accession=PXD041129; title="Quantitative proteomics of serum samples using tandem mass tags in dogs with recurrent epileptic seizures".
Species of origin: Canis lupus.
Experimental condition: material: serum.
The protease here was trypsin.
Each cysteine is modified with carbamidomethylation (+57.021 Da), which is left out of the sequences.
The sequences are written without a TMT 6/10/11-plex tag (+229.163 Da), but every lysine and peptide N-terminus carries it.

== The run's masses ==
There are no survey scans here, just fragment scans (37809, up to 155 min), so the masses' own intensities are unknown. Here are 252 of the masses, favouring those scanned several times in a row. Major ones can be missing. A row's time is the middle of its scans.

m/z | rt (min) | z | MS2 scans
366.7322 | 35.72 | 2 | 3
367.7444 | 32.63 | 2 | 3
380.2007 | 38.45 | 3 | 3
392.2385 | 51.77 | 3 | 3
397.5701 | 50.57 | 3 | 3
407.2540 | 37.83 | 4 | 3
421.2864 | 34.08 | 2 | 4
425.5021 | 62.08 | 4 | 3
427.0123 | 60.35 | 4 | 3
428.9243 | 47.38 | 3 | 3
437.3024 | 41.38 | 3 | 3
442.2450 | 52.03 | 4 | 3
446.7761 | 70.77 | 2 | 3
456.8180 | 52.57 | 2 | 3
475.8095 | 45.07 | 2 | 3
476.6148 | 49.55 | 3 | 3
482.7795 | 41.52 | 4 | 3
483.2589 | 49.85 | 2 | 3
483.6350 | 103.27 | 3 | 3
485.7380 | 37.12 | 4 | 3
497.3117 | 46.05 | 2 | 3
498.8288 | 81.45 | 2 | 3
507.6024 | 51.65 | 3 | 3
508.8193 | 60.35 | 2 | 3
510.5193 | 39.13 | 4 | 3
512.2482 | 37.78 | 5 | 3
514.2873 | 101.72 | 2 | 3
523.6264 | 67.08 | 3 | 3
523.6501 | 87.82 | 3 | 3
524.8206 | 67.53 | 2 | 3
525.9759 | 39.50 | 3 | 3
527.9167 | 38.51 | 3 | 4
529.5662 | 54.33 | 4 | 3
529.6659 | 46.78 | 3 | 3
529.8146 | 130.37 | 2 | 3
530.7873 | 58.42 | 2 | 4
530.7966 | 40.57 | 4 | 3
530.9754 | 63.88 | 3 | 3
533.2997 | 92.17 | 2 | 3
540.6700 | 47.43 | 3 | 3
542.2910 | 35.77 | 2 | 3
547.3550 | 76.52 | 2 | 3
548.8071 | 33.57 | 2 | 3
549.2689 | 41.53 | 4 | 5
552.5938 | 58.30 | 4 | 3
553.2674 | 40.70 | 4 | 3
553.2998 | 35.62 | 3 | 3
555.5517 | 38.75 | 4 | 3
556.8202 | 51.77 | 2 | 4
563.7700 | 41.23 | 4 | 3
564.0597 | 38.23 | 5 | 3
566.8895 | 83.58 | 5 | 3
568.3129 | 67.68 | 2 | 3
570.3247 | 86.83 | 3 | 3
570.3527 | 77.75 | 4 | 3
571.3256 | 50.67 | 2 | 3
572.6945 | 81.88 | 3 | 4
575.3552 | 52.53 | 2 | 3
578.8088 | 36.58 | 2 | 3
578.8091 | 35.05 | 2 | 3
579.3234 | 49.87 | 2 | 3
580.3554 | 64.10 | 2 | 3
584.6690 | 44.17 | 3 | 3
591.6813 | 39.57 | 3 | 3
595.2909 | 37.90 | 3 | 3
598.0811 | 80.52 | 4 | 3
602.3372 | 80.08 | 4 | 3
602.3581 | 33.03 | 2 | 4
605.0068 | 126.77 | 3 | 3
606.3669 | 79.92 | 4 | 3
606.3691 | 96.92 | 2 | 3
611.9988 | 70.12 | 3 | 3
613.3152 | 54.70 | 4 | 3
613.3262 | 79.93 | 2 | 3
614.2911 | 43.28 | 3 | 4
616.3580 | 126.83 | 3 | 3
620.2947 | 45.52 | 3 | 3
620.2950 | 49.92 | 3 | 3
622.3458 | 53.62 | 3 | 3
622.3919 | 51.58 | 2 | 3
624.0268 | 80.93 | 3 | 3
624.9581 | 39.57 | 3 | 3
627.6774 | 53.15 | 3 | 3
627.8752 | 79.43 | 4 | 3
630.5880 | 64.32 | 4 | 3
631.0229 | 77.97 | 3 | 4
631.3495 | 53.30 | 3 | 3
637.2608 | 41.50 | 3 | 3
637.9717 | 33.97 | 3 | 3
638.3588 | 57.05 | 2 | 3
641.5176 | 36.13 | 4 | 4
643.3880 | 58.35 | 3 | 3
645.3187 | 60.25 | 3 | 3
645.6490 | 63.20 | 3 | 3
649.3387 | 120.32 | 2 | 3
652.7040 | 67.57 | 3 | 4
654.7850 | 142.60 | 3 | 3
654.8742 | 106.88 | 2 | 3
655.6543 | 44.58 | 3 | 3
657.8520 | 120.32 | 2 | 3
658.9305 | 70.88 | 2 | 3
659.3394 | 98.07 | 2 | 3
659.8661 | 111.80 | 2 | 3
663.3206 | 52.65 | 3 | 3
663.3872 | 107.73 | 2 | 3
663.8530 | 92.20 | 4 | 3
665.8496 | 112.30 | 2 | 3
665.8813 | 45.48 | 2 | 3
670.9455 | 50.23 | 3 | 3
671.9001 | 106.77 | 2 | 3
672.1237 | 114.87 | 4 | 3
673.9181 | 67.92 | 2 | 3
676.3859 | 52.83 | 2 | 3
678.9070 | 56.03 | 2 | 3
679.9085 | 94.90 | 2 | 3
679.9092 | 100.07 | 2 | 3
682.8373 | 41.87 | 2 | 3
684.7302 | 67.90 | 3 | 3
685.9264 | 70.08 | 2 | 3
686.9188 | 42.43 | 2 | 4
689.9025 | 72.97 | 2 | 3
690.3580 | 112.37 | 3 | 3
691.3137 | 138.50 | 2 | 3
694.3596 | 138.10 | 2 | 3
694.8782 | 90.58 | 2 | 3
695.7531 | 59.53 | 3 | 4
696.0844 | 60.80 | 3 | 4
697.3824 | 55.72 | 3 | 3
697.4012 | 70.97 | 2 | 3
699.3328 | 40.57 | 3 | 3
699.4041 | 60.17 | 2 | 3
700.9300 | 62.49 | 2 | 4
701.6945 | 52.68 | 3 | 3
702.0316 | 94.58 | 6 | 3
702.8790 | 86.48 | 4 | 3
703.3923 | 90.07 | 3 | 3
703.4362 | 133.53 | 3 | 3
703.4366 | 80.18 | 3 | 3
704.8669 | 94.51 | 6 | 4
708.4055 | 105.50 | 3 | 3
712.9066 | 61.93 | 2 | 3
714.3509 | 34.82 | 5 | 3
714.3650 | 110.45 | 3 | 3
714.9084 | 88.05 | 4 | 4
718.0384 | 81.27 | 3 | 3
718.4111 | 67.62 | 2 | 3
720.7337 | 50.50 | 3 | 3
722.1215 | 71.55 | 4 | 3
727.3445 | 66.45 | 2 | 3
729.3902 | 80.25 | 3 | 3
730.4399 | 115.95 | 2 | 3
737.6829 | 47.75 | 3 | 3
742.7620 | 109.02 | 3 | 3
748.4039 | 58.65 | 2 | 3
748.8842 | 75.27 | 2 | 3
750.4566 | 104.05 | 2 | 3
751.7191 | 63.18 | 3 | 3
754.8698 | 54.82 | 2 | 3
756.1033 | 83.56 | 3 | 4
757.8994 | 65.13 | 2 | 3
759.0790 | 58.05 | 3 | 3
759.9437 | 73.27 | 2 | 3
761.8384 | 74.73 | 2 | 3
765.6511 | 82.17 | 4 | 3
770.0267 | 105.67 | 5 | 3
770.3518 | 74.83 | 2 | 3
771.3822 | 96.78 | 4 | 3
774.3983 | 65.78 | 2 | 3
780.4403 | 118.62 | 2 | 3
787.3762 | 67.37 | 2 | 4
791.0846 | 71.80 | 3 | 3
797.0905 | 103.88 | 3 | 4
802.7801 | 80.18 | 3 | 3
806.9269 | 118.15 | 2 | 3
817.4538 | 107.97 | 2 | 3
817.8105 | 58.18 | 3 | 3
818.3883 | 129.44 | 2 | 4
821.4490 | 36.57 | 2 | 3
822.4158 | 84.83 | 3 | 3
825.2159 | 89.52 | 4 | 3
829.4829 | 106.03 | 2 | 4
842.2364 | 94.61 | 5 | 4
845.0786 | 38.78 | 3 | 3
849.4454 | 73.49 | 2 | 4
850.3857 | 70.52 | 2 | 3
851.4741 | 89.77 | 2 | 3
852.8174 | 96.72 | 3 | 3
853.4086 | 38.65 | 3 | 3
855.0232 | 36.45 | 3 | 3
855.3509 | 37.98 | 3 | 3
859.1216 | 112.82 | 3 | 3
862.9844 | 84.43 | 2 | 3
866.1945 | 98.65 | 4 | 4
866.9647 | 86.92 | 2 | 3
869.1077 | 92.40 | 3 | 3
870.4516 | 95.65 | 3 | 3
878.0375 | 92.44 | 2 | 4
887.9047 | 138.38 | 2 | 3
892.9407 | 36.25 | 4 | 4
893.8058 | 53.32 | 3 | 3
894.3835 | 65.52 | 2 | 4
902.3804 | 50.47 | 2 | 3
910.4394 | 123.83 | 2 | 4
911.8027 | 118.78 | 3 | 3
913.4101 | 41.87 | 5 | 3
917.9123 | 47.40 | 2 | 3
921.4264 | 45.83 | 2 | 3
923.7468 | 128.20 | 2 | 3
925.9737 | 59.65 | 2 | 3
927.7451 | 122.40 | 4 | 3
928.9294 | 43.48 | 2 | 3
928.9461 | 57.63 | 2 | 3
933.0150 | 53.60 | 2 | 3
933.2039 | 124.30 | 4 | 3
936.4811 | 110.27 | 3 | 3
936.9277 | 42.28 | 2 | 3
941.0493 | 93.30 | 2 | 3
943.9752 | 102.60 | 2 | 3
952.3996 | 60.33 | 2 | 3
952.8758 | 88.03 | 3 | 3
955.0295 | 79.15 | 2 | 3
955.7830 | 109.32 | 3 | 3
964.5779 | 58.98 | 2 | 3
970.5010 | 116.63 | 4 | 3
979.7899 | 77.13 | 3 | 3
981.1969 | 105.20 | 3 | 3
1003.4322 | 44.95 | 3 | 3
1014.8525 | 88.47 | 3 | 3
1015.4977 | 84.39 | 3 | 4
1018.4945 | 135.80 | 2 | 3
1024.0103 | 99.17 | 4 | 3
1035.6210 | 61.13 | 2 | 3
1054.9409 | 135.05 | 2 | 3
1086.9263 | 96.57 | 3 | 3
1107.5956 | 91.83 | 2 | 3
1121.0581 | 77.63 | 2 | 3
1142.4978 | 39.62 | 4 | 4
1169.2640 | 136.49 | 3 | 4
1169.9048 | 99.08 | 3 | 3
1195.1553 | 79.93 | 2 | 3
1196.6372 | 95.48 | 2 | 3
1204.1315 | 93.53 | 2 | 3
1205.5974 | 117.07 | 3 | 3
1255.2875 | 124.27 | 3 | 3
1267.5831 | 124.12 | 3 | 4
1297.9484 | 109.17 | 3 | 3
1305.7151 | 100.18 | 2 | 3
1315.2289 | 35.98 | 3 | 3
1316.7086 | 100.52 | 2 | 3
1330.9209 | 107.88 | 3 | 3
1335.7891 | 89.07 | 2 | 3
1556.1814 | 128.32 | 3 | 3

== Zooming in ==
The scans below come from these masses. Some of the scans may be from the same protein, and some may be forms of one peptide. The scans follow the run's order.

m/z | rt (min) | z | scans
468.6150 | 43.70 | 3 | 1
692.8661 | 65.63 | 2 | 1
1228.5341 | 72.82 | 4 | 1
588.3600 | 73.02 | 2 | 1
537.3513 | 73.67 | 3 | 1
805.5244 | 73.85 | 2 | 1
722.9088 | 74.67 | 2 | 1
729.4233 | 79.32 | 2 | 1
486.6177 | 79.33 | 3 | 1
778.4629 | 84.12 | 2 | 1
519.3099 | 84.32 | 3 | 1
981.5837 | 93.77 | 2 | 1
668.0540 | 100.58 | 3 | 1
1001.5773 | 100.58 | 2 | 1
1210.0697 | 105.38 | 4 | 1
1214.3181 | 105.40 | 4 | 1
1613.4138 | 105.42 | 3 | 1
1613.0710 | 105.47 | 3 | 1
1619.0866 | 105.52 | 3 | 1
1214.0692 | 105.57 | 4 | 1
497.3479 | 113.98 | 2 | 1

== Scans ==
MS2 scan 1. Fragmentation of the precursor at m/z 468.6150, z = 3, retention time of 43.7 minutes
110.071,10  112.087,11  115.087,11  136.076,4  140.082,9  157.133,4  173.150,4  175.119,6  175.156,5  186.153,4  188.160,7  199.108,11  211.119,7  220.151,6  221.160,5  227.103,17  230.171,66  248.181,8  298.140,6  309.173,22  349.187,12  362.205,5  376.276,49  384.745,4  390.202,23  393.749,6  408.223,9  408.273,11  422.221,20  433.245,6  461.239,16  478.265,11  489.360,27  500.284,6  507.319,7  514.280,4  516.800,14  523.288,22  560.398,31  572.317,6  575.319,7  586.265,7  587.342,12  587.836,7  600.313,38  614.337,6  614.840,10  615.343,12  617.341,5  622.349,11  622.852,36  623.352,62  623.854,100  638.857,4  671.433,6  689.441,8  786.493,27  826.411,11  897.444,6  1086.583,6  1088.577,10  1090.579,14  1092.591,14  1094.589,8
Proposed sequence: CARPEALK selected as M+1, probability 99%
Annotated peaks: 112.087 [immonium R-NH3], 230.171 [cleaved tag], 298.140 [int PEA], 309.173 [b(3)++], 349.187 [b(4)-NH3++], 362.205 [a(1)], 376.276 [y(1)], 384.745 [y(5)-H2O++], 390.202 [b(1)], 393.749 [y(5)++], 422.221 [b(5)++], 433.245 [a(2)], 461.239 [b(2)], 489.360 [y(2)], 507.319 [y(7)++], 514.280 [b(7)++], 560.398 [y(3)], 600.313 [b(3)-NH3], 617.341 [b(3)], 671.433 [y(4)-H2O], 689.441 [y(4)], 786.493 [y(5)], 826.411 [b(5)-NH3], 897.444 [b(6)-NH3]

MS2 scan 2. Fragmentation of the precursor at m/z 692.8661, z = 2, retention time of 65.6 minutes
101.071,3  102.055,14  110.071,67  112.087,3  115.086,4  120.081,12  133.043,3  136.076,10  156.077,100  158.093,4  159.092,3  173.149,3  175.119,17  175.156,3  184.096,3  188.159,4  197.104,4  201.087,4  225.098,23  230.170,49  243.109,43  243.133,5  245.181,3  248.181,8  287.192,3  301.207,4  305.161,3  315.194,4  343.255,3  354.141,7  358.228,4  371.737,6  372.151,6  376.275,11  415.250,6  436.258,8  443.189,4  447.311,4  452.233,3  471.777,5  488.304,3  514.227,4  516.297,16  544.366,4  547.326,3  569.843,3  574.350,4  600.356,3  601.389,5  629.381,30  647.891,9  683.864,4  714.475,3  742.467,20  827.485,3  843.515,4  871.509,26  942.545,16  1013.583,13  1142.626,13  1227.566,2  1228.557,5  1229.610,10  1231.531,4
Proposed sequence: GQTLLEAAESH, probability 99%
Annotated peaks: 101.071 [immonium Q], 102.055 [immonium E], 110.071 [immonium H], 156.077 [y(1)], 201.087 [int EA], 225.098 [y(2)-H2O], 230.170 [cleaved tag], 243.109 [y(2)], 243.133 [int LE], 287.192 [b(1)], 354.141 [y(3)-H2O], 372.151 [y(3)], 415.250 [b(2)], 443.189 [y(4)], 488.304 [a(3)], 514.227 [y(5)], 516.297 [b(3)], 601.389 [a(4)], 629.381 [b(4)], 683.864 [parent-H2O++], 714.475 [a(5)], 742.467 [b(5)], 843.515 [a(6)], 871.509 [b(6)], 942.545 [b(7)], 1013.583 [b(8)], 1142.626 [b(9)]

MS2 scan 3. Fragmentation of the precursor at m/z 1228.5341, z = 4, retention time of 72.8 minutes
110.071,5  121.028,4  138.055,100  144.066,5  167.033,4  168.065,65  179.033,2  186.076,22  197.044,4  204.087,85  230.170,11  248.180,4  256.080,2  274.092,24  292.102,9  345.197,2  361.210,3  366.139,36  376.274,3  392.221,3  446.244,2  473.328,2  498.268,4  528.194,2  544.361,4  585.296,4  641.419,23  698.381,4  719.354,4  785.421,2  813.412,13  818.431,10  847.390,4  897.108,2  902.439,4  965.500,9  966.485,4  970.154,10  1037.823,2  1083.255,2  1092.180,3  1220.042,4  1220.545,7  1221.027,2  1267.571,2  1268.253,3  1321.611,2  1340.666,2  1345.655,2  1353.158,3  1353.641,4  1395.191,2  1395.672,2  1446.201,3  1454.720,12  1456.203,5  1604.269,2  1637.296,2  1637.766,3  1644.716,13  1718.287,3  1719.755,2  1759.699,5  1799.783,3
Proposed sequence: DTCLVFPSSN[Glycan:HexNAc4Hex5NeuAc2]GSSVSCHPPAK selected as M+1, probability 90%
Annotated peaks: 110.071 [immonium H], 138.055 [ox HexNAc fragment], 144.066 [ox HexNAc fragment], 168.065 [ox HexNAc-2H2O], 186.076 [ox HexNAc-H2O], 204.087 [ox HexNAc], 230.170 [cleaved tag], 274.092 [ox NeuAc-H2O], 292.102 [ox NeuAc], 345.197 [b(1)], 366.139 [ox HexHexNAc], 376.274 [y(1)], 446.244 [b(2)], 528.194 [ox Hex2HexNAc], 544.361 [y(3)], 641.419 [y(4)], 719.354 [b(4)], 813.412 [y(14)-H2O++], 818.431 [b(5)], 902.439 [Y0+++], 965.500 [b(6)], 970.154 [Y1+++], 1037.823 [Y2+++], 1353.158 [Y0++], 1454.720 [Y1++], 1637.296 [Y3++], 1718.287 [Y4++]

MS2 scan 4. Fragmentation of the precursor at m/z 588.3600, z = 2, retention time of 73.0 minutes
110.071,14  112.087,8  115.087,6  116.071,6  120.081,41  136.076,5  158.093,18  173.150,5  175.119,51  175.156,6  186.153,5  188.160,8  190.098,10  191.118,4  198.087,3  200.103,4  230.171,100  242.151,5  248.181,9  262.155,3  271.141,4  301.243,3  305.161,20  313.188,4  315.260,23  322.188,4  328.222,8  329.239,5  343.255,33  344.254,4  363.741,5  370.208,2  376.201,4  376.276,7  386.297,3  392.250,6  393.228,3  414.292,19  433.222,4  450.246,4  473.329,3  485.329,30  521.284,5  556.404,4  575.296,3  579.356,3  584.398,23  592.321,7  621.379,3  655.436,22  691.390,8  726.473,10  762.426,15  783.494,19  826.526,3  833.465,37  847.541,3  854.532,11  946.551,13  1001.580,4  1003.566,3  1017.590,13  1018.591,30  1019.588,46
Proposed sequence: LAAVAAGAFR, probability 99%
Annotated peaks: 112.087 [immonium R-NH3], 120.081 [immonium F], 158.093 [y(1)-NH3], 175.119 [y(1)], 200.103 [int AAG], 230.171 [cleaved tag], 242.151 [int AAV], 271.141 [int AAGA], 305.161 [y(2)-NH3], 313.188 [int AAVA], 315.260 [a(1)], 322.188 [y(2)], 343.255 [b(1)], 376.201 [y(3)-NH3], 386.297 [a(2)], 393.228 [y(3)], 414.292 [b(2)], 433.222 [y(4)-NH3], 450.246 [y(4)], 485.329 [b(3)], 521.284 [y(5)], 556.404 [a(4)], 575.296 [y(6)-NH3], 579.356 [parent-H2O++], 584.398 [b(4)], 592.321 [y(6)], 655.436 [b(5)], 691.390 [y(7)], 726.473 [b(6)], 762.426 [y(8)], 783.494 [b(7)], 833.465 [y(9)], 854.532 [b(8)]

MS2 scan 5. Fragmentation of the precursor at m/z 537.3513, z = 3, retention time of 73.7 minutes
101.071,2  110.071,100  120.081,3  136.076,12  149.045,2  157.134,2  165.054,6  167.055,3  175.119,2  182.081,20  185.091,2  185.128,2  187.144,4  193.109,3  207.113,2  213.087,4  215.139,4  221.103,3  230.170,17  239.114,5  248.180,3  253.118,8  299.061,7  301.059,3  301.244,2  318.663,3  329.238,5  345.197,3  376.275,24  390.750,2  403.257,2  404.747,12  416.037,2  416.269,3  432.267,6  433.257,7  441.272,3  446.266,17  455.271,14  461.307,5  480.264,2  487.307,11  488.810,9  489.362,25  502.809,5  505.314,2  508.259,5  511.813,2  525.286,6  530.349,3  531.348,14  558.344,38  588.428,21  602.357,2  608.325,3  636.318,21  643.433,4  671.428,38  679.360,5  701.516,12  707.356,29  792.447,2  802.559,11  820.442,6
Proposed sequence: VSAALHTLVLK, probability 99%
Annotated peaks: 110.071 [immonium H], 157.134 [int AL-CO], 185.128 [int AL], 187.144 [int TL-CO], 215.139 [int TL], 221.103 [int HT-H2O], 230.170 [cleaved tag], 239.114 [int HT], 301.244 [a(1)], 329.238 [b(1)], 376.275 [y(1)], 404.747 [b(6)++], 416.269 [b(2)], 446.266 [b(7)-H2O++], 455.271 [b(7)++], 461.307 [y(6)-H2O++], 487.307 [b(3)], 489.362 [y(2)], 502.809 [b(8)-H2O++], 511.813 [b(8)++], 530.349 [a(4)], 531.348 [parent-H2O+++], 558.344 [b(4)], 588.428 [y(3)], 643.433 [a(5)], 671.428 [b(5)], 701.516 [y(4)], 802.559 [y(5)]

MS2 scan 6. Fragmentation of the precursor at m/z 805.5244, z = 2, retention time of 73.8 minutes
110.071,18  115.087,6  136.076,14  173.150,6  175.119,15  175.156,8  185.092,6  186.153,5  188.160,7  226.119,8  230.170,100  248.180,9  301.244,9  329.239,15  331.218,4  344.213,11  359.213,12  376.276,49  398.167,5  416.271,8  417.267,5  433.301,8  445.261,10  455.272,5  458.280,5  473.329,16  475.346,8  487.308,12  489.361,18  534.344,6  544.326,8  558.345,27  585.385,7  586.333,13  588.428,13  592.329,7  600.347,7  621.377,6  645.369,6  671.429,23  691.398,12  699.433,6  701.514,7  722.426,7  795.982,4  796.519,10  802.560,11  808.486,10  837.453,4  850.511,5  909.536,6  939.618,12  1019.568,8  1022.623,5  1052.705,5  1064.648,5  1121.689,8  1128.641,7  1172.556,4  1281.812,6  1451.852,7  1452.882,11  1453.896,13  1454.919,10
The same neutral mass as scan 5, at another charge and at about the same time. Shared peaks include that scan's b(4), b(5), b(7)++, y(1), y(2), y(3), y(4) and y(5).
Proposed sequence: VSAALHTLVLK, probability 99%
Annotated peaks: 110.071 [immonium H], 230.170 [cleaved tag], 301.244 [a(1)], 329.239 [b(1)], 376.276 [y(1)], 416.271 [b(2)], 455.272 [b(7)++], 487.308 [b(3)], 489.361 [y(2)], 558.345 [b(4)], 588.428 [y(3)], 671.429 [b(5)], 701.514 [y(4)], 796.519 [parent-H2O++], 802.560 [y(5)], 808.486 [b(6)], 909.536 [b(7)], 939.618 [y(6)], 1022.623 [b(8)], 1052.705 [y(7)], 1121.689 [b(9)], 1281.812 [y(10)]
Apparently also in the isolation window: FNTVITNPQGDYDTSTGK (3+), giving 433.301 [y(2)], 534.344 [y(3)], 592.329 [b(3)], 621.377 [y(4)], 691.398 [b(4)], 722.426 [y(5)], 837.453 [y(6)], 1019.568 [b(7)]

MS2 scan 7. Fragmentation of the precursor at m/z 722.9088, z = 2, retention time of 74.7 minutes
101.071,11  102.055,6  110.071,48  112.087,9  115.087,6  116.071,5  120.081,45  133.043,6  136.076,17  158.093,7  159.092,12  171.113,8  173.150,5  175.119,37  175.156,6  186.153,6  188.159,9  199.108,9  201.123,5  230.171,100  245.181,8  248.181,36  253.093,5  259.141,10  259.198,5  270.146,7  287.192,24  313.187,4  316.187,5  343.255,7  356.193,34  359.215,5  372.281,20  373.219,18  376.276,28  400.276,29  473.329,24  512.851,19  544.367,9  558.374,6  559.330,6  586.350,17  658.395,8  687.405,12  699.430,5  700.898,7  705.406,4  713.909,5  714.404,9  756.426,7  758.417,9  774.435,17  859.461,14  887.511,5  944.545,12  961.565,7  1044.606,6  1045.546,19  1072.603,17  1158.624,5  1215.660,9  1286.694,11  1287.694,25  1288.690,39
Proposed sequence: GLWTSLGQPTR, probability 99%
Annotated peaks: 101.071 [immonium Q], 112.087 [immonium R-NH3], 158.093 [y(1)-NH3], 159.092 [immonium W], 175.119 [y(1)], 230.171 [cleaved tag], 259.141 [y(2)-NH3], 259.198 [a(1)], 287.192 [b(1)], 356.193 [y(3)-NH3], 372.281 [a(2)], 373.219 [y(3)], 400.276 [b(2)], 586.350 [b(3)], 687.405 [b(4)], 713.909 [parent-H2O++], 714.404 [parent-NH3++], 756.426 [b(5)-H2O], 758.417 [y(7)], 774.435 [b(5)], 859.461 [y(8)], 887.511 [b(6)], 944.545 [b(7)], 1044.606 [a(8)], 1045.546 [y(9)], 1072.603 [b(8)], 1158.624 [y(10)]

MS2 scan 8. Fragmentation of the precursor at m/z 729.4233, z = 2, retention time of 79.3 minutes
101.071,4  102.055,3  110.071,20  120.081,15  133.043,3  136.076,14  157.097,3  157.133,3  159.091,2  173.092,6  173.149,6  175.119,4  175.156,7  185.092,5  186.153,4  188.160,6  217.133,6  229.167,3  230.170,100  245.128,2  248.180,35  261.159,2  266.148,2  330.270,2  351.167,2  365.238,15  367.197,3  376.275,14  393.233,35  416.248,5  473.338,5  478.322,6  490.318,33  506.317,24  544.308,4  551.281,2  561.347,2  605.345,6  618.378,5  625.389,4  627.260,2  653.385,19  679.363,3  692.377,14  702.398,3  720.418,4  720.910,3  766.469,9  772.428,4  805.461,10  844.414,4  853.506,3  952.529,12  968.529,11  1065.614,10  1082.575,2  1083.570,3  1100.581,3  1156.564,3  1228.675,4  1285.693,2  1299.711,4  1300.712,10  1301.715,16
Proposed sequence: YLFLSDNK, probability 99%
Annotated peaks: 120.081 [immonium F], 136.076 [immonium Y], 230.170 [cleaved tag], 261.159 [int LF], 365.238 [a(1)], 376.275 [y(1)], 393.233 [b(1)], 478.322 [a(2)], 490.318 [y(2)], 506.317 [b(2)], 605.345 [y(3)], 625.389 [a(3)], 653.385 [b(3)], 692.377 [y(4)], 720.418 [parent-H2O++], 720.910 [parent-NH3++], 766.469 [b(4)], 805.461 [y(5)], 853.506 [b(5)], 952.529 [y(6)], 968.529 [b(6)], 1065.614 [y(7)], 1082.575 [b(7)], 1083.570 [b(7) M+1]

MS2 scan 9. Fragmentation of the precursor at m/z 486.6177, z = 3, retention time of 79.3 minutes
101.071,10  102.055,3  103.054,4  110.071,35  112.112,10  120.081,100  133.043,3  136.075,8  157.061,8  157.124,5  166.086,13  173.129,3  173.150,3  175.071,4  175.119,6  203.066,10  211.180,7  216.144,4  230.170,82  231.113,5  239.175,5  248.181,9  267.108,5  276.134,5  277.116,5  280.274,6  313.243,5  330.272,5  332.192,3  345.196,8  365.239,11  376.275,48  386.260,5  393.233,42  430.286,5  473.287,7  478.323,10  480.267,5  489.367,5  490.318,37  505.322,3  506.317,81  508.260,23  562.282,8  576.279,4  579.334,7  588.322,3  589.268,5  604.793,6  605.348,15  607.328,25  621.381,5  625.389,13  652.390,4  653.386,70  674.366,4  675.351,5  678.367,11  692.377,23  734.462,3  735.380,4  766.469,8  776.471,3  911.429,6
The same neutral mass as scan 8, at another charge and at about the same time. Shared peaks include that scan's b(1), b(2), b(3), b(4), y(1), y(2), y(3) and y(4).
Proposed sequence: YLFLSDNK, probability 99%
Annotated peaks: 120.081 [immonium F], 136.075 [immonium Y], 175.071 [int SD-CO], 203.066 [int SD], 230.170 [cleaved tag], 365.239 [a(1)], 376.275 [y(1)], 393.233 [b(1)], 473.287 [y(2)-NH3], 478.323 [a(2)], 490.318 [y(2)], 506.317 [b(2)], 588.322 [y(3)-NH3], 605.348 [y(3)], 625.389 [a(3)], 653.386 [b(3)], 674.366 [y(4)-H2O], 675.351 [y(4)-NH3], 692.377 [y(4)], 766.469 [b(4)]

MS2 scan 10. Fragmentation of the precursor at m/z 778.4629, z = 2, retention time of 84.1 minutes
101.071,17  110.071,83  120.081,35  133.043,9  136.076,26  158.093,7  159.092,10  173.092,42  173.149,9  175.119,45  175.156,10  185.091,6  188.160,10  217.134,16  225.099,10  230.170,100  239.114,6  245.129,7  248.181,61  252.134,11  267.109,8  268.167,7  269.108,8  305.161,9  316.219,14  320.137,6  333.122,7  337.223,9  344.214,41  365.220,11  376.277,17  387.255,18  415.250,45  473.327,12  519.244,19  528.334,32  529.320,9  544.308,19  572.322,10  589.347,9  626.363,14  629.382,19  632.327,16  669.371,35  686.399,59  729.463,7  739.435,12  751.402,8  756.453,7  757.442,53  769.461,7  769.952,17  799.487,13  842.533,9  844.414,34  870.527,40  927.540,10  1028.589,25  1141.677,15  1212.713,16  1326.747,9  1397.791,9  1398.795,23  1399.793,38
Proposed sequence: NALTQLPPGLFR, probability 99%
Annotated peaks: 101.071 [immonium Q], 120.081 [immonium F], 158.093 [y(1)-NH3], 175.119 [y(1)], 230.170 [cleaved tag], 252.134 [int PPG], 268.167 [int PGL], 305.161 [y(2)-NH3], 316.219 [a(1)], 344.214 [b(1)], 365.220 [int LPPG], 387.255 [a(2)], 415.250 [b(2)], 528.334 [b(3)], 572.322 [y(5)-NH3], 589.347 [y(5)], 629.382 [b(4)], 669.371 [y(6)-NH3], 686.399 [y(6)], 739.435 [b(5)-H2O], 757.442 [b(5)], 769.461 [parent-H2O++], 769.952 [parent-NH3++], 799.487 [y(7)], 842.533 [a(6)], 870.527 [b(6)], 927.540 [y(8)], 1028.589 [y(9)], 1141.677 [y(10)], 1212.713 [y(11)]

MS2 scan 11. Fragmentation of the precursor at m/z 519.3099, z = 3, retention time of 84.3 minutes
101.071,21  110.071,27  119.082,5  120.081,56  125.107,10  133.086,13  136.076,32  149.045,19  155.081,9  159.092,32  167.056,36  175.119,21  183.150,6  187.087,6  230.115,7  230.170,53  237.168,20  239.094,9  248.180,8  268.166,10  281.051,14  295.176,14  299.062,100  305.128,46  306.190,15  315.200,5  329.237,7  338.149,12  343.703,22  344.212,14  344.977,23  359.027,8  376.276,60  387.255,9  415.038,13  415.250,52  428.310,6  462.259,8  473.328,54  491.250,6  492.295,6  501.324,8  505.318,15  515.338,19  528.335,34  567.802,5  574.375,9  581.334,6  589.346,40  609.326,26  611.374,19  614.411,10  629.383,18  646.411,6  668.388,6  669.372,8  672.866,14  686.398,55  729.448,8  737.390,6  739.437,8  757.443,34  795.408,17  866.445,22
The same neutral mass as scan 10, in a different charge state and at about the same time. Recurring here: scan 10's b(1), b(2), b(3), b(4), b(5), y(1), y(5) and y(6).
Proposed sequence: NALTQLPPGLFR, probability 99%
Annotated peaks: 101.071 [immonium Q], 120.081 [immonium F], 175.119 [y(1)], 230.170 [cleaved tag], 268.166 [int PGL], 295.176 [y(5)++], 343.703 [y(6)++], 344.212 [b(1)], 387.255 [a(2)], 415.250 [b(2)], 492.295 [y(4)], 528.335 [b(3)], 589.346 [y(5)], 611.374 [b(4)-H2O], 629.383 [b(4)], 669.372 [y(6)-NH3], 686.398 [y(6)], 729.448 [a(5)], 739.437 [b(5)-H2O], 757.443 [b(5)]

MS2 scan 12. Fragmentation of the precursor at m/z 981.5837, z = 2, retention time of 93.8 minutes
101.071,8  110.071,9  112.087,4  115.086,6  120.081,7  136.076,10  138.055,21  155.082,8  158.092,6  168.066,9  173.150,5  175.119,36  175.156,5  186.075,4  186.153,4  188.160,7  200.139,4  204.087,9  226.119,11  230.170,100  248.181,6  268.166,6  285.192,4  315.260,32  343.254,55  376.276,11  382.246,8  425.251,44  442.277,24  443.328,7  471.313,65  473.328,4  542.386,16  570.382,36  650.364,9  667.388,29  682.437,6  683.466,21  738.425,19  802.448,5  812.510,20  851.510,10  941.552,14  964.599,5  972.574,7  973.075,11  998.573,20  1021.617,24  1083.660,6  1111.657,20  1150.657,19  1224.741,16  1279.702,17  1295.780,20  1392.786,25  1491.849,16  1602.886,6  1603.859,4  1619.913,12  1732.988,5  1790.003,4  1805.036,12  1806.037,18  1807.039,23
Proposed sequence: LQVLEEGLLAPQPGLR, probability 99%
Annotated peaks: 101.071 [immonium Q], 112.087 [immonium R-NH3], 155.082 [int PG], 158.092 [y(1)-NH3], 175.119 [y(1)], 226.119 [int PQ], 230.170 [cleaved tag], 268.166 [int PGL], 315.260 [a(1)], 343.254 [b(1)], 425.251 [y(4)-NH3], 442.277 [y(4)], 471.313 [b(2)], 542.386 [a(3)], 570.382 [b(3)], 650.364 [y(6)-NH3], 667.388 [y(6)], 683.466 [b(4)], 738.425 [y(7)], 812.510 [b(5)], 851.510 [y(8)], 941.552 [b(6)], 964.599 [y(9)], 972.574 [parent-H2O++], 973.075 [parent-NH3++], 998.573 [b(7)], 1021.617 [y(10)], 1083.660 [a(8)], 1111.657 [b(8)], 1150.657 [y(11)], 1224.741 [b(9)], 1279.702 [y(12)], 1295.780 [b(10)], 1392.786 [y(13)], 1491.849 [y(14)], 1602.886 [y(15)-NH3], 1619.913 [y(15)]

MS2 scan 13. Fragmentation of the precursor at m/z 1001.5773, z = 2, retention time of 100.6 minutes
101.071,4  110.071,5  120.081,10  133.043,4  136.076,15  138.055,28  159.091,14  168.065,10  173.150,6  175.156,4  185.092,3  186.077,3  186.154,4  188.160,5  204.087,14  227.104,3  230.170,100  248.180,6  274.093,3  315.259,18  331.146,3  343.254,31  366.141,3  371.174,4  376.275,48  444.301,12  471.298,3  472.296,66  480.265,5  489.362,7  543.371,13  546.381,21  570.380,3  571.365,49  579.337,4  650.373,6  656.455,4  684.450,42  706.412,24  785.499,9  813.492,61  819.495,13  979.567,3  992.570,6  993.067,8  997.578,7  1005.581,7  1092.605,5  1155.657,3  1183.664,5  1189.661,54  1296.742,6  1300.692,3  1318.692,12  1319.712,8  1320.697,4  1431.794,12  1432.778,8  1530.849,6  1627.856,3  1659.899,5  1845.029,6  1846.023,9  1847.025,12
Proposed sequence: LEVLEPSWLCGLK, probability 99%
Annotated peaks: 133.043 [immonium C(cam)], 159.091 [immonium W], 185.092 [int PS], 227.104 [int EP], 230.170 [cleaved tag], 315.259 [a(1)], 331.146 [int LCG], 343.254 [b(1)], 371.174 [int PSW], 376.275 [y(1)], 444.301 [a(2)], 472.296 [b(2)], 489.362 [y(2)], 543.371 [a(3)], 546.381 [y(3)], 571.365 [b(3)], 656.455 [a(4)], 684.450 [b(4)], 706.412 [y(4)], 785.499 [a(5)], 813.492 [b(5)], 819.495 [y(5)], 979.567 [b(7)-H2O], 992.570 [parent-H2O++], 993.067 [parent-NH3++], 997.578 [b(7)], 1005.581 [y(6)], 1092.605 [y(7)], 1155.657 [a(8)], 1183.664 [b(8)], 1189.661 [y(8)], 1296.742 [b(9)], 1300.692 [y(9)-H2O], 1318.692 [y(9)], 1431.794 [y(10)], 1530.849 [y(11)], 1659.899 [y(12)]

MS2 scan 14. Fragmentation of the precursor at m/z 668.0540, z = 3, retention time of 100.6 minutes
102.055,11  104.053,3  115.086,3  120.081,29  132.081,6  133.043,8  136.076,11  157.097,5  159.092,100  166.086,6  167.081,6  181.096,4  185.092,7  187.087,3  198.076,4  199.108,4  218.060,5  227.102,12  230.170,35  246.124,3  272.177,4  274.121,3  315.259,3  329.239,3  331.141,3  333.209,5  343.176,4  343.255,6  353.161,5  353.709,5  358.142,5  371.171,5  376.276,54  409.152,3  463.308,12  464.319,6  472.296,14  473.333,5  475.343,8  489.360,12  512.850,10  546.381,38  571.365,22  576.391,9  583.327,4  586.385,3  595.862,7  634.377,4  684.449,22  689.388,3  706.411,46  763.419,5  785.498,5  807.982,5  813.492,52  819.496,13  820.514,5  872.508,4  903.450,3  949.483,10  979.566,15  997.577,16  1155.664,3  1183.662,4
The same neutral mass as scan 13, at another charge and at about the same time. Shared peaks include scan 13's b(5), b(7), b(8), y(1), y(2), y(3), y(4) and y(5).
Proposed sequence: LEVLEPSWLCGLK, probability 99%
Annotated peaks: 102.055 [immonium E], 133.043 [immonium C(cam)], 157.097 [int PS-CO], 159.092 [immonium W], 167.081 [int PS-H2O], 185.092 [int PS], 199.108 [int EP-CO], 218.060 [int CG], 227.102 [int EP], 230.170 [cleaved tag], 246.124 [int SW-CO], 274.121 [int SW], 315.259 [a(1)], 331.141 [int LCG], 343.255 [b(1)], 353.161 [int PSW-H2O], 353.709 [y(4)++], 371.171 [int PSW], 376.276 [y(1)], 472.296 [b(2)], 489.360 [y(2)], 546.381 [y(3)], 571.365 [b(3)], 684.449 [b(4)], 689.388 [y(4)-NH3], 706.411 [y(4)], 785.498 [a(5)], 813.492 [b(5)], 819.496 [y(5)], 979.566 [b(7)-H2O], 997.577 [b(7)], 1155.664 [a(8)], 1183.662 [b(8)]

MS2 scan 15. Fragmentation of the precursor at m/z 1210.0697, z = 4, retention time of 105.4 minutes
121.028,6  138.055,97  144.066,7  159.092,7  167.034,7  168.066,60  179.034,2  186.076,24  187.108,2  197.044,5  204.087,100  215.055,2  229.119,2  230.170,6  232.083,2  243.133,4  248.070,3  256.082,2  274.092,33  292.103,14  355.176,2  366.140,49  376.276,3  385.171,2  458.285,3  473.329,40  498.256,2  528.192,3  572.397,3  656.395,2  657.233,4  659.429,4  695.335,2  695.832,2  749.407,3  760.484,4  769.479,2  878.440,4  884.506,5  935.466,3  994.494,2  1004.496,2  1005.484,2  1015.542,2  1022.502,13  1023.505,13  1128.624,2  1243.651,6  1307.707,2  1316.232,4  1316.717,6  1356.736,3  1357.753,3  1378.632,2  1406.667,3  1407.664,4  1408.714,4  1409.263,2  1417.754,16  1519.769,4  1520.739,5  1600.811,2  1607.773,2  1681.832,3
Proposed sequence: GLQQLDMLDLSNNSLTSVPK with an N-glycan of about 2206 Da, composition not settled, probability 90%
Annotated peaks: 138.055 [ox HexNAc fragment], 144.066 [ox HexNAc fragment], 168.066 [ox HexNAc-2H2O], 186.076 [ox HexNAc-H2O], 187.108 [int SV], 204.087 [ox HexNAc], 229.119 [int LD], 230.170 [cleaved tag], 274.092 [ox NeuAc-H2O], 292.103 [ox NeuAc], 366.140 [ox HexHexNAc], 376.276 [y(1)], 473.329 [y(2)], 528.192 [ox Hex2HexNAc], 572.397 [y(3)], 656.395 [b(4)], 657.233 [ox HexHexNAcNeuAc], 659.429 [y(4)], 760.484 [y(5)], 769.479 [b(5)], 884.506 [b(6)], 1015.542 [b(7)], 1128.624 [b(8)], 1243.651 [b(9)], 1316.232 [Y0++], 1356.736 [b(10)], 1417.754 [Y1++]

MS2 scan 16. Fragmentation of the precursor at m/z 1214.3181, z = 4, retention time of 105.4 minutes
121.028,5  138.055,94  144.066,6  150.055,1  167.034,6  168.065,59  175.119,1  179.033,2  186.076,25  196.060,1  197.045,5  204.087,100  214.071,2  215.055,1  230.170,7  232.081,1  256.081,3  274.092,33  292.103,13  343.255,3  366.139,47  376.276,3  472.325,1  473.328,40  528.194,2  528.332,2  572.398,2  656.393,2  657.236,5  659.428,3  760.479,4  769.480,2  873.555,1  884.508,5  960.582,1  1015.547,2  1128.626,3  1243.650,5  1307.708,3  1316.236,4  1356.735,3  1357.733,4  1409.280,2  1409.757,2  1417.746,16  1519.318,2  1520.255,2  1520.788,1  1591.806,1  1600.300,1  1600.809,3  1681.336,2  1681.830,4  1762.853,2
Proposed sequence: GLQQLDMLDLSNNSLTSVPK with an N-glycan of about 2223 Da, composition not settled, probability 90%
Annotated peaks: 138.055 [ox HexNAc fragment], 144.066 [ox HexNAc fragment], 168.065 [ox HexNAc-2H2O], 186.076 [ox HexNAc-H2O], 204.087 [ox HexNAc], 230.170 [cleaved tag], 366.139 [ox HexHexNAc], 376.276 [y(1)], 473.328 [y(2)], 528.194 [ox Hex2HexNAc], 528.332 [b(3)], 572.398 [y(3)], 656.393 [b(4)], 659.428 [y(4)], 760.479 [y(5)], 769.480 [b(5)], 873.555 [y(6)], 884.508 [b(6)], 960.582 [y(7)], 1015.547 [b(7)], 1128.626 [b(8)], 1243.650 [b(9)], 1316.236 [Y0++], 1356.735 [b(10)], 1357.733 [b(10) M+1], 1417.746 [Y1++], 1519.318 [Y2++], 1600.300 [Y3++], 1600.809 [Y3++ M+1], 1681.336 [Y4++], 1681.830 [Y4++ M+1]

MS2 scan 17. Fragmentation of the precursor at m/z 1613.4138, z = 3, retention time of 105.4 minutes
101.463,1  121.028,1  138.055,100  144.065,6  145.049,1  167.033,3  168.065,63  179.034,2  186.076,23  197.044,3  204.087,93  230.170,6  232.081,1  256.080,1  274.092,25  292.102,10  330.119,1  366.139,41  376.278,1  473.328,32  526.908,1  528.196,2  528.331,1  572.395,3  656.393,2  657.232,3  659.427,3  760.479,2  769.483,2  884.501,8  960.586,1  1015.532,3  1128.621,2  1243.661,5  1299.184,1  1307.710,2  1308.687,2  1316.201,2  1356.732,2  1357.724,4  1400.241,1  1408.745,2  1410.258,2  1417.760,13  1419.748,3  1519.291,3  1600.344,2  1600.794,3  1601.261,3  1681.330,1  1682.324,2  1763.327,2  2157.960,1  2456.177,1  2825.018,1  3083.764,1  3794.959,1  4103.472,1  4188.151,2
Proposed sequence: GLQQLDMLDLSN[Glycan:HexNAc4Hex5NeuAc2]NSLTSVPK selected as M+2, probability 90%
Annotated peaks: 138.055 [ox HexNAc fragment], 144.065 [ox HexNAc fragment], 168.065 [ox HexNAc-2H2O], 186.076 [ox HexNAc-H2O], 204.087 [ox HexNAc], 230.170 [cleaved tag], 274.092 [ox NeuAc-H2O], 292.102 [ox NeuAc], 366.139 [ox HexHexNAc], 376.278 [y(1)], 473.328 [y(2)], 528.196 [ox Hex2HexNAc], 528.331 [b(3)], 572.395 [y(3)], 656.393 [b(4)], 657.232 [ox HexHexNAcNeuAc], 659.427 [y(4)], 760.479 [y(5)], 769.483 [b(5)], 884.501 [b(6)], 960.586 [y(7)], 1015.532 [b(7)], 1128.621 [b(8)], 1243.661 [b(9)], 1316.201 [Y0++], 1356.732 [b(10)], 1357.724 [b(10) M+1], 1417.760 [Y1++], 1519.291 [Y2++], 1600.344 [Y3++], 1681.330 [Y4++]

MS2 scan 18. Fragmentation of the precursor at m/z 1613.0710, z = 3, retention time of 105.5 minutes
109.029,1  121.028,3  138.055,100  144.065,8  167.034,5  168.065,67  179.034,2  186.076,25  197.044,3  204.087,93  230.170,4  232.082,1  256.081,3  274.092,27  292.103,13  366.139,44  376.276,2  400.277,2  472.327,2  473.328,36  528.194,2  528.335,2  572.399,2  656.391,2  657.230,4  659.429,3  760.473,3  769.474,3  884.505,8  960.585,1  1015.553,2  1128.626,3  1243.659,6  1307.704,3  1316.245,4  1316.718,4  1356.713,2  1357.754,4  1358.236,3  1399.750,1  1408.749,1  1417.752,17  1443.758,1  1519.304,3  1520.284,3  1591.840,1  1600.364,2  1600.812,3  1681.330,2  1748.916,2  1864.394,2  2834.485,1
Proposed sequence: GLQQLDMLDLSN[Glycan:HexNAc4Hex5NeuAc2]NSLTSVPK selected as M+1, probability 90%
Annotated peaks: 138.055 [ox HexNAc fragment], 144.065 [ox HexNAc fragment], 168.065 [ox HexNAc-2H2O], 186.076 [ox HexNAc-H2O], 204.087 [ox HexNAc], 230.170 [cleaved tag], 274.092 [ox NeuAc-H2O], 292.103 [ox NeuAc], 366.139 [ox HexHexNAc], 376.276 [y(1)], 400.277 [b(2)], 473.328 [y(2)], 528.194 [ox Hex2HexNAc], 528.335 [b(3)], 572.399 [y(3)], 656.391 [b(4)], 657.230 [ox HexHexNAcNeuAc], 659.429 [y(4)], 760.473 [y(5)], 769.474 [b(5)], 884.505 [b(6)], 960.585 [y(7)], 1015.553 [b(7)], 1128.626 [b(8)], 1243.659 [b(9)], 1316.245 [Y0++], 1417.752 [Y1++], 1443.758 [b(11)], 1519.304 [Y2++], 1681.330 [Y4++], 2834.485 [Y1]

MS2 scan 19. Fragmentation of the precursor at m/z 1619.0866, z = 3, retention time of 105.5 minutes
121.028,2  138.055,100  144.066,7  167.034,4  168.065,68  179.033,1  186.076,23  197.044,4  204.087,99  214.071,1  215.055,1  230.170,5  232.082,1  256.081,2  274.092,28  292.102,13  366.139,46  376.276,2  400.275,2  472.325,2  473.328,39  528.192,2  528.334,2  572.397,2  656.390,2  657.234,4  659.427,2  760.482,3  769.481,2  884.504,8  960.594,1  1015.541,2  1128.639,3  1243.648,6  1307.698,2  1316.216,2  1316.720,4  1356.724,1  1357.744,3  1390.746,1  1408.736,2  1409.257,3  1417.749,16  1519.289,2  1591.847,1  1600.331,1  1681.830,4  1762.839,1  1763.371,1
Proposed sequence: GLQQLDMLDLSNNSLTSVPK carrying about 2223 Da of N-glycan of unsettled composition, taking the precursor as the M+1 isotope peak, probability 90%
Annotated peaks: 138.055 [ox HexNAc fragment], 144.066 [ox HexNAc fragment], 168.065 [ox HexNAc-2H2O], 186.076 [ox HexNAc-H2O], 204.087 [ox HexNAc], 230.170 [cleaved tag], 366.139 [ox HexHexNAc], 376.276 [y(1)], 400.275 [b(2)], 473.328 [y(2)], 528.192 [ox Hex2HexNAc], 528.334 [b(3)], 572.397 [y(3)], 656.390 [b(4)], 659.427 [y(4)], 760.482 [y(5)], 769.481 [b(5)], 884.504 [b(6)], 960.594 [y(7)], 1015.541 [b(7)], 1128.639 [b(8)], 1243.648 [b(9)], 1316.216 [Y0++], 1316.720 [Y0++ M+1], 1356.724 [b(10)], 1417.749 [Y1++], 1519.289 [Y2++], 1600.331 [Y3++]

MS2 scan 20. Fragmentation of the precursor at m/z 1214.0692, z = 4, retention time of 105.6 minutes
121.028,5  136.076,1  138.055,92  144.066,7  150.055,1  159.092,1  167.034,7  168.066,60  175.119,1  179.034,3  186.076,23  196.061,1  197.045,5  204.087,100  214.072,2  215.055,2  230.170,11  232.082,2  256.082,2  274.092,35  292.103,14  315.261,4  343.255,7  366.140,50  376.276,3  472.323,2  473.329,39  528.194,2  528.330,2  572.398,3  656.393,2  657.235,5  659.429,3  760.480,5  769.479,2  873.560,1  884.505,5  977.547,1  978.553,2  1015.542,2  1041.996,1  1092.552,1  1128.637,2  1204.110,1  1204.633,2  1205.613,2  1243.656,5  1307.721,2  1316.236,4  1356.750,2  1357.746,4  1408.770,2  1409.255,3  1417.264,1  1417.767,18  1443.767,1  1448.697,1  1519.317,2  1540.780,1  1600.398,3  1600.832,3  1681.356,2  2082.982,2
Proposed sequence: GLQQLDMLDLSNNSLTSVPK carrying about 2222 Da of N-glycan of unsettled composition, probability 90%
Annotated peaks: 138.055 [ox HexNAc fragment], 144.066 [ox HexNAc fragment], 168.066 [ox HexNAc-2H2O], 186.076 [ox HexNAc-H2O], 204.087 [ox HexNAc], 230.170 [cleaved tag], 274.092 [ox NeuAc-H2O], 292.103 [ox NeuAc], 366.140 [ox HexHexNAc], 376.276 [y(1)], 473.329 [y(2)], 528.194 [ox Hex2HexNAc], 528.330 [b(3)], 572.398 [y(3)], 656.393 [b(4)], 657.235 [ox HexHexNAcNeuAc], 659.429 [y(4)], 760.480 [y(5)], 769.479 [b(5)], 873.560 [y(6)], 884.505 [b(6)], 1015.542 [b(7)], 1128.637 [b(8)], 1243.656 [b(9)], 1316.236 [Y0++], 1356.750 [b(10)], 1417.767 [Y1++], 1443.767 [b(11)], 1519.317 [Y2++], 1540.780 [b(12)-NH3], 1681.356 [Y4++]

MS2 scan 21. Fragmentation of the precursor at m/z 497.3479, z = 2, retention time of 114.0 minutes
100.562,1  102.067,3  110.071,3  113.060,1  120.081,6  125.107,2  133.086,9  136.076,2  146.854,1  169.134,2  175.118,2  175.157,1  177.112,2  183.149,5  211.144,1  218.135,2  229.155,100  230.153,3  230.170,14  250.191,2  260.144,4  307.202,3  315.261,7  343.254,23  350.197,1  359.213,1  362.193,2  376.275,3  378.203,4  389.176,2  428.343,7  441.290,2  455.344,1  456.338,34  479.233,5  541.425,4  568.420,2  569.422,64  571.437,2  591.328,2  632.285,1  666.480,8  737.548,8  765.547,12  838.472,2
Proposed sequence: LLLPVPL, probability 90%
Annotated peaks: 211.144 [y(2)-H2O], 229.155 [y(2)], 230.170 [cleaved tag], 315.261 [a(1)], 343.254 [b(1)], 428.343 [a(2)], 456.338 [b(2)], 541.425 [a(3)], 569.422 [b(3)], 666.480 [b(4)], 737.548 [a(5)], 765.547 [b(5)]

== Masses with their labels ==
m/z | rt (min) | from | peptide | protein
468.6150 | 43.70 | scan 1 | CARPEALK selected as M+1 | LRG1
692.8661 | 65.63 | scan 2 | GQTLLEAAESH | LRG1
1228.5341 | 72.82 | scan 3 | DTCLVFPSSN[Glycan:HexNAc4Hex5NeuAc2]GSSVSCHPPAK selected as M+1 | LRG1
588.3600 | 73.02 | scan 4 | LAAVAAGAFR | LRG1
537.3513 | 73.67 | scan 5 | VSAALHTLVLK | LRG1
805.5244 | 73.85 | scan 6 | VSAALHTLVLK | LRG1
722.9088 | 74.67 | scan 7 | GLWTSLGQPTR | LRG1
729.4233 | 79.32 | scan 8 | YLFLSDNK | LRG1
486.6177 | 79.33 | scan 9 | YLFLSDNK | LRG1
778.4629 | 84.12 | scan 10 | NALTQLPPGLFR | LRG1
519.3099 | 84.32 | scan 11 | NALTQLPPGLFR | LRG1
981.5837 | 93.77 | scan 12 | LQVLEEGLLAPQPGLR | LRG1
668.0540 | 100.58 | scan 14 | LEVLEPSWLCGLK | LRG1
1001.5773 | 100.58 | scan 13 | LEVLEPSWLCGLK | LRG1
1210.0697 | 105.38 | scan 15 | GLQQLDMLDLSNNSLTSVPK carrying about 2206 Da of N-glycan of unsettled composition | LRG1
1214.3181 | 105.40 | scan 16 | GLQQLDMLDLSNNSLTSVPK with an N-glycan of about 2223 Da, composition not settled | LRG1
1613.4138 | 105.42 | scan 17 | GLQQLDMLDLSN[Glycan:HexNAc4Hex5NeuAc2]NSLTSVPK selected as M+2 | LRG1
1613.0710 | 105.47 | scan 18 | GLQQLDMLDLSN[Glycan:HexNAc4Hex5NeuAc2]NSLTSVPK selected as M+1 | LRG1
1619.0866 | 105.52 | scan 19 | GLQQLDMLDLSNNSLTSVPK, glycosylated (about 2223 Da of glycan, composition uncertain), taking the precursor as the M+1 isotope peak | LRG1
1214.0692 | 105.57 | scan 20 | GLQQLDMLDLSNNSLTSVPK, glycosylated (about 2222 Da of glycan, composition uncertain) | LRG1
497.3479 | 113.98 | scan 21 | LLLPVPL | LRG1

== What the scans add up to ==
- Scans 1, 2, 3, 4, 5, 6, 7, 8, 9, 10, 11, 12, 13, 14, 15, 16, 17, 18, 19, 20 and 21: 12 peptides of Leucine rich alpha-2-glycoprotein 1 (LRG1, A0A8I3NTN1). These scans cover residues 48-68, 118-124, 133-155, 159-171, 231-295 and 336-354 of its 354 residues.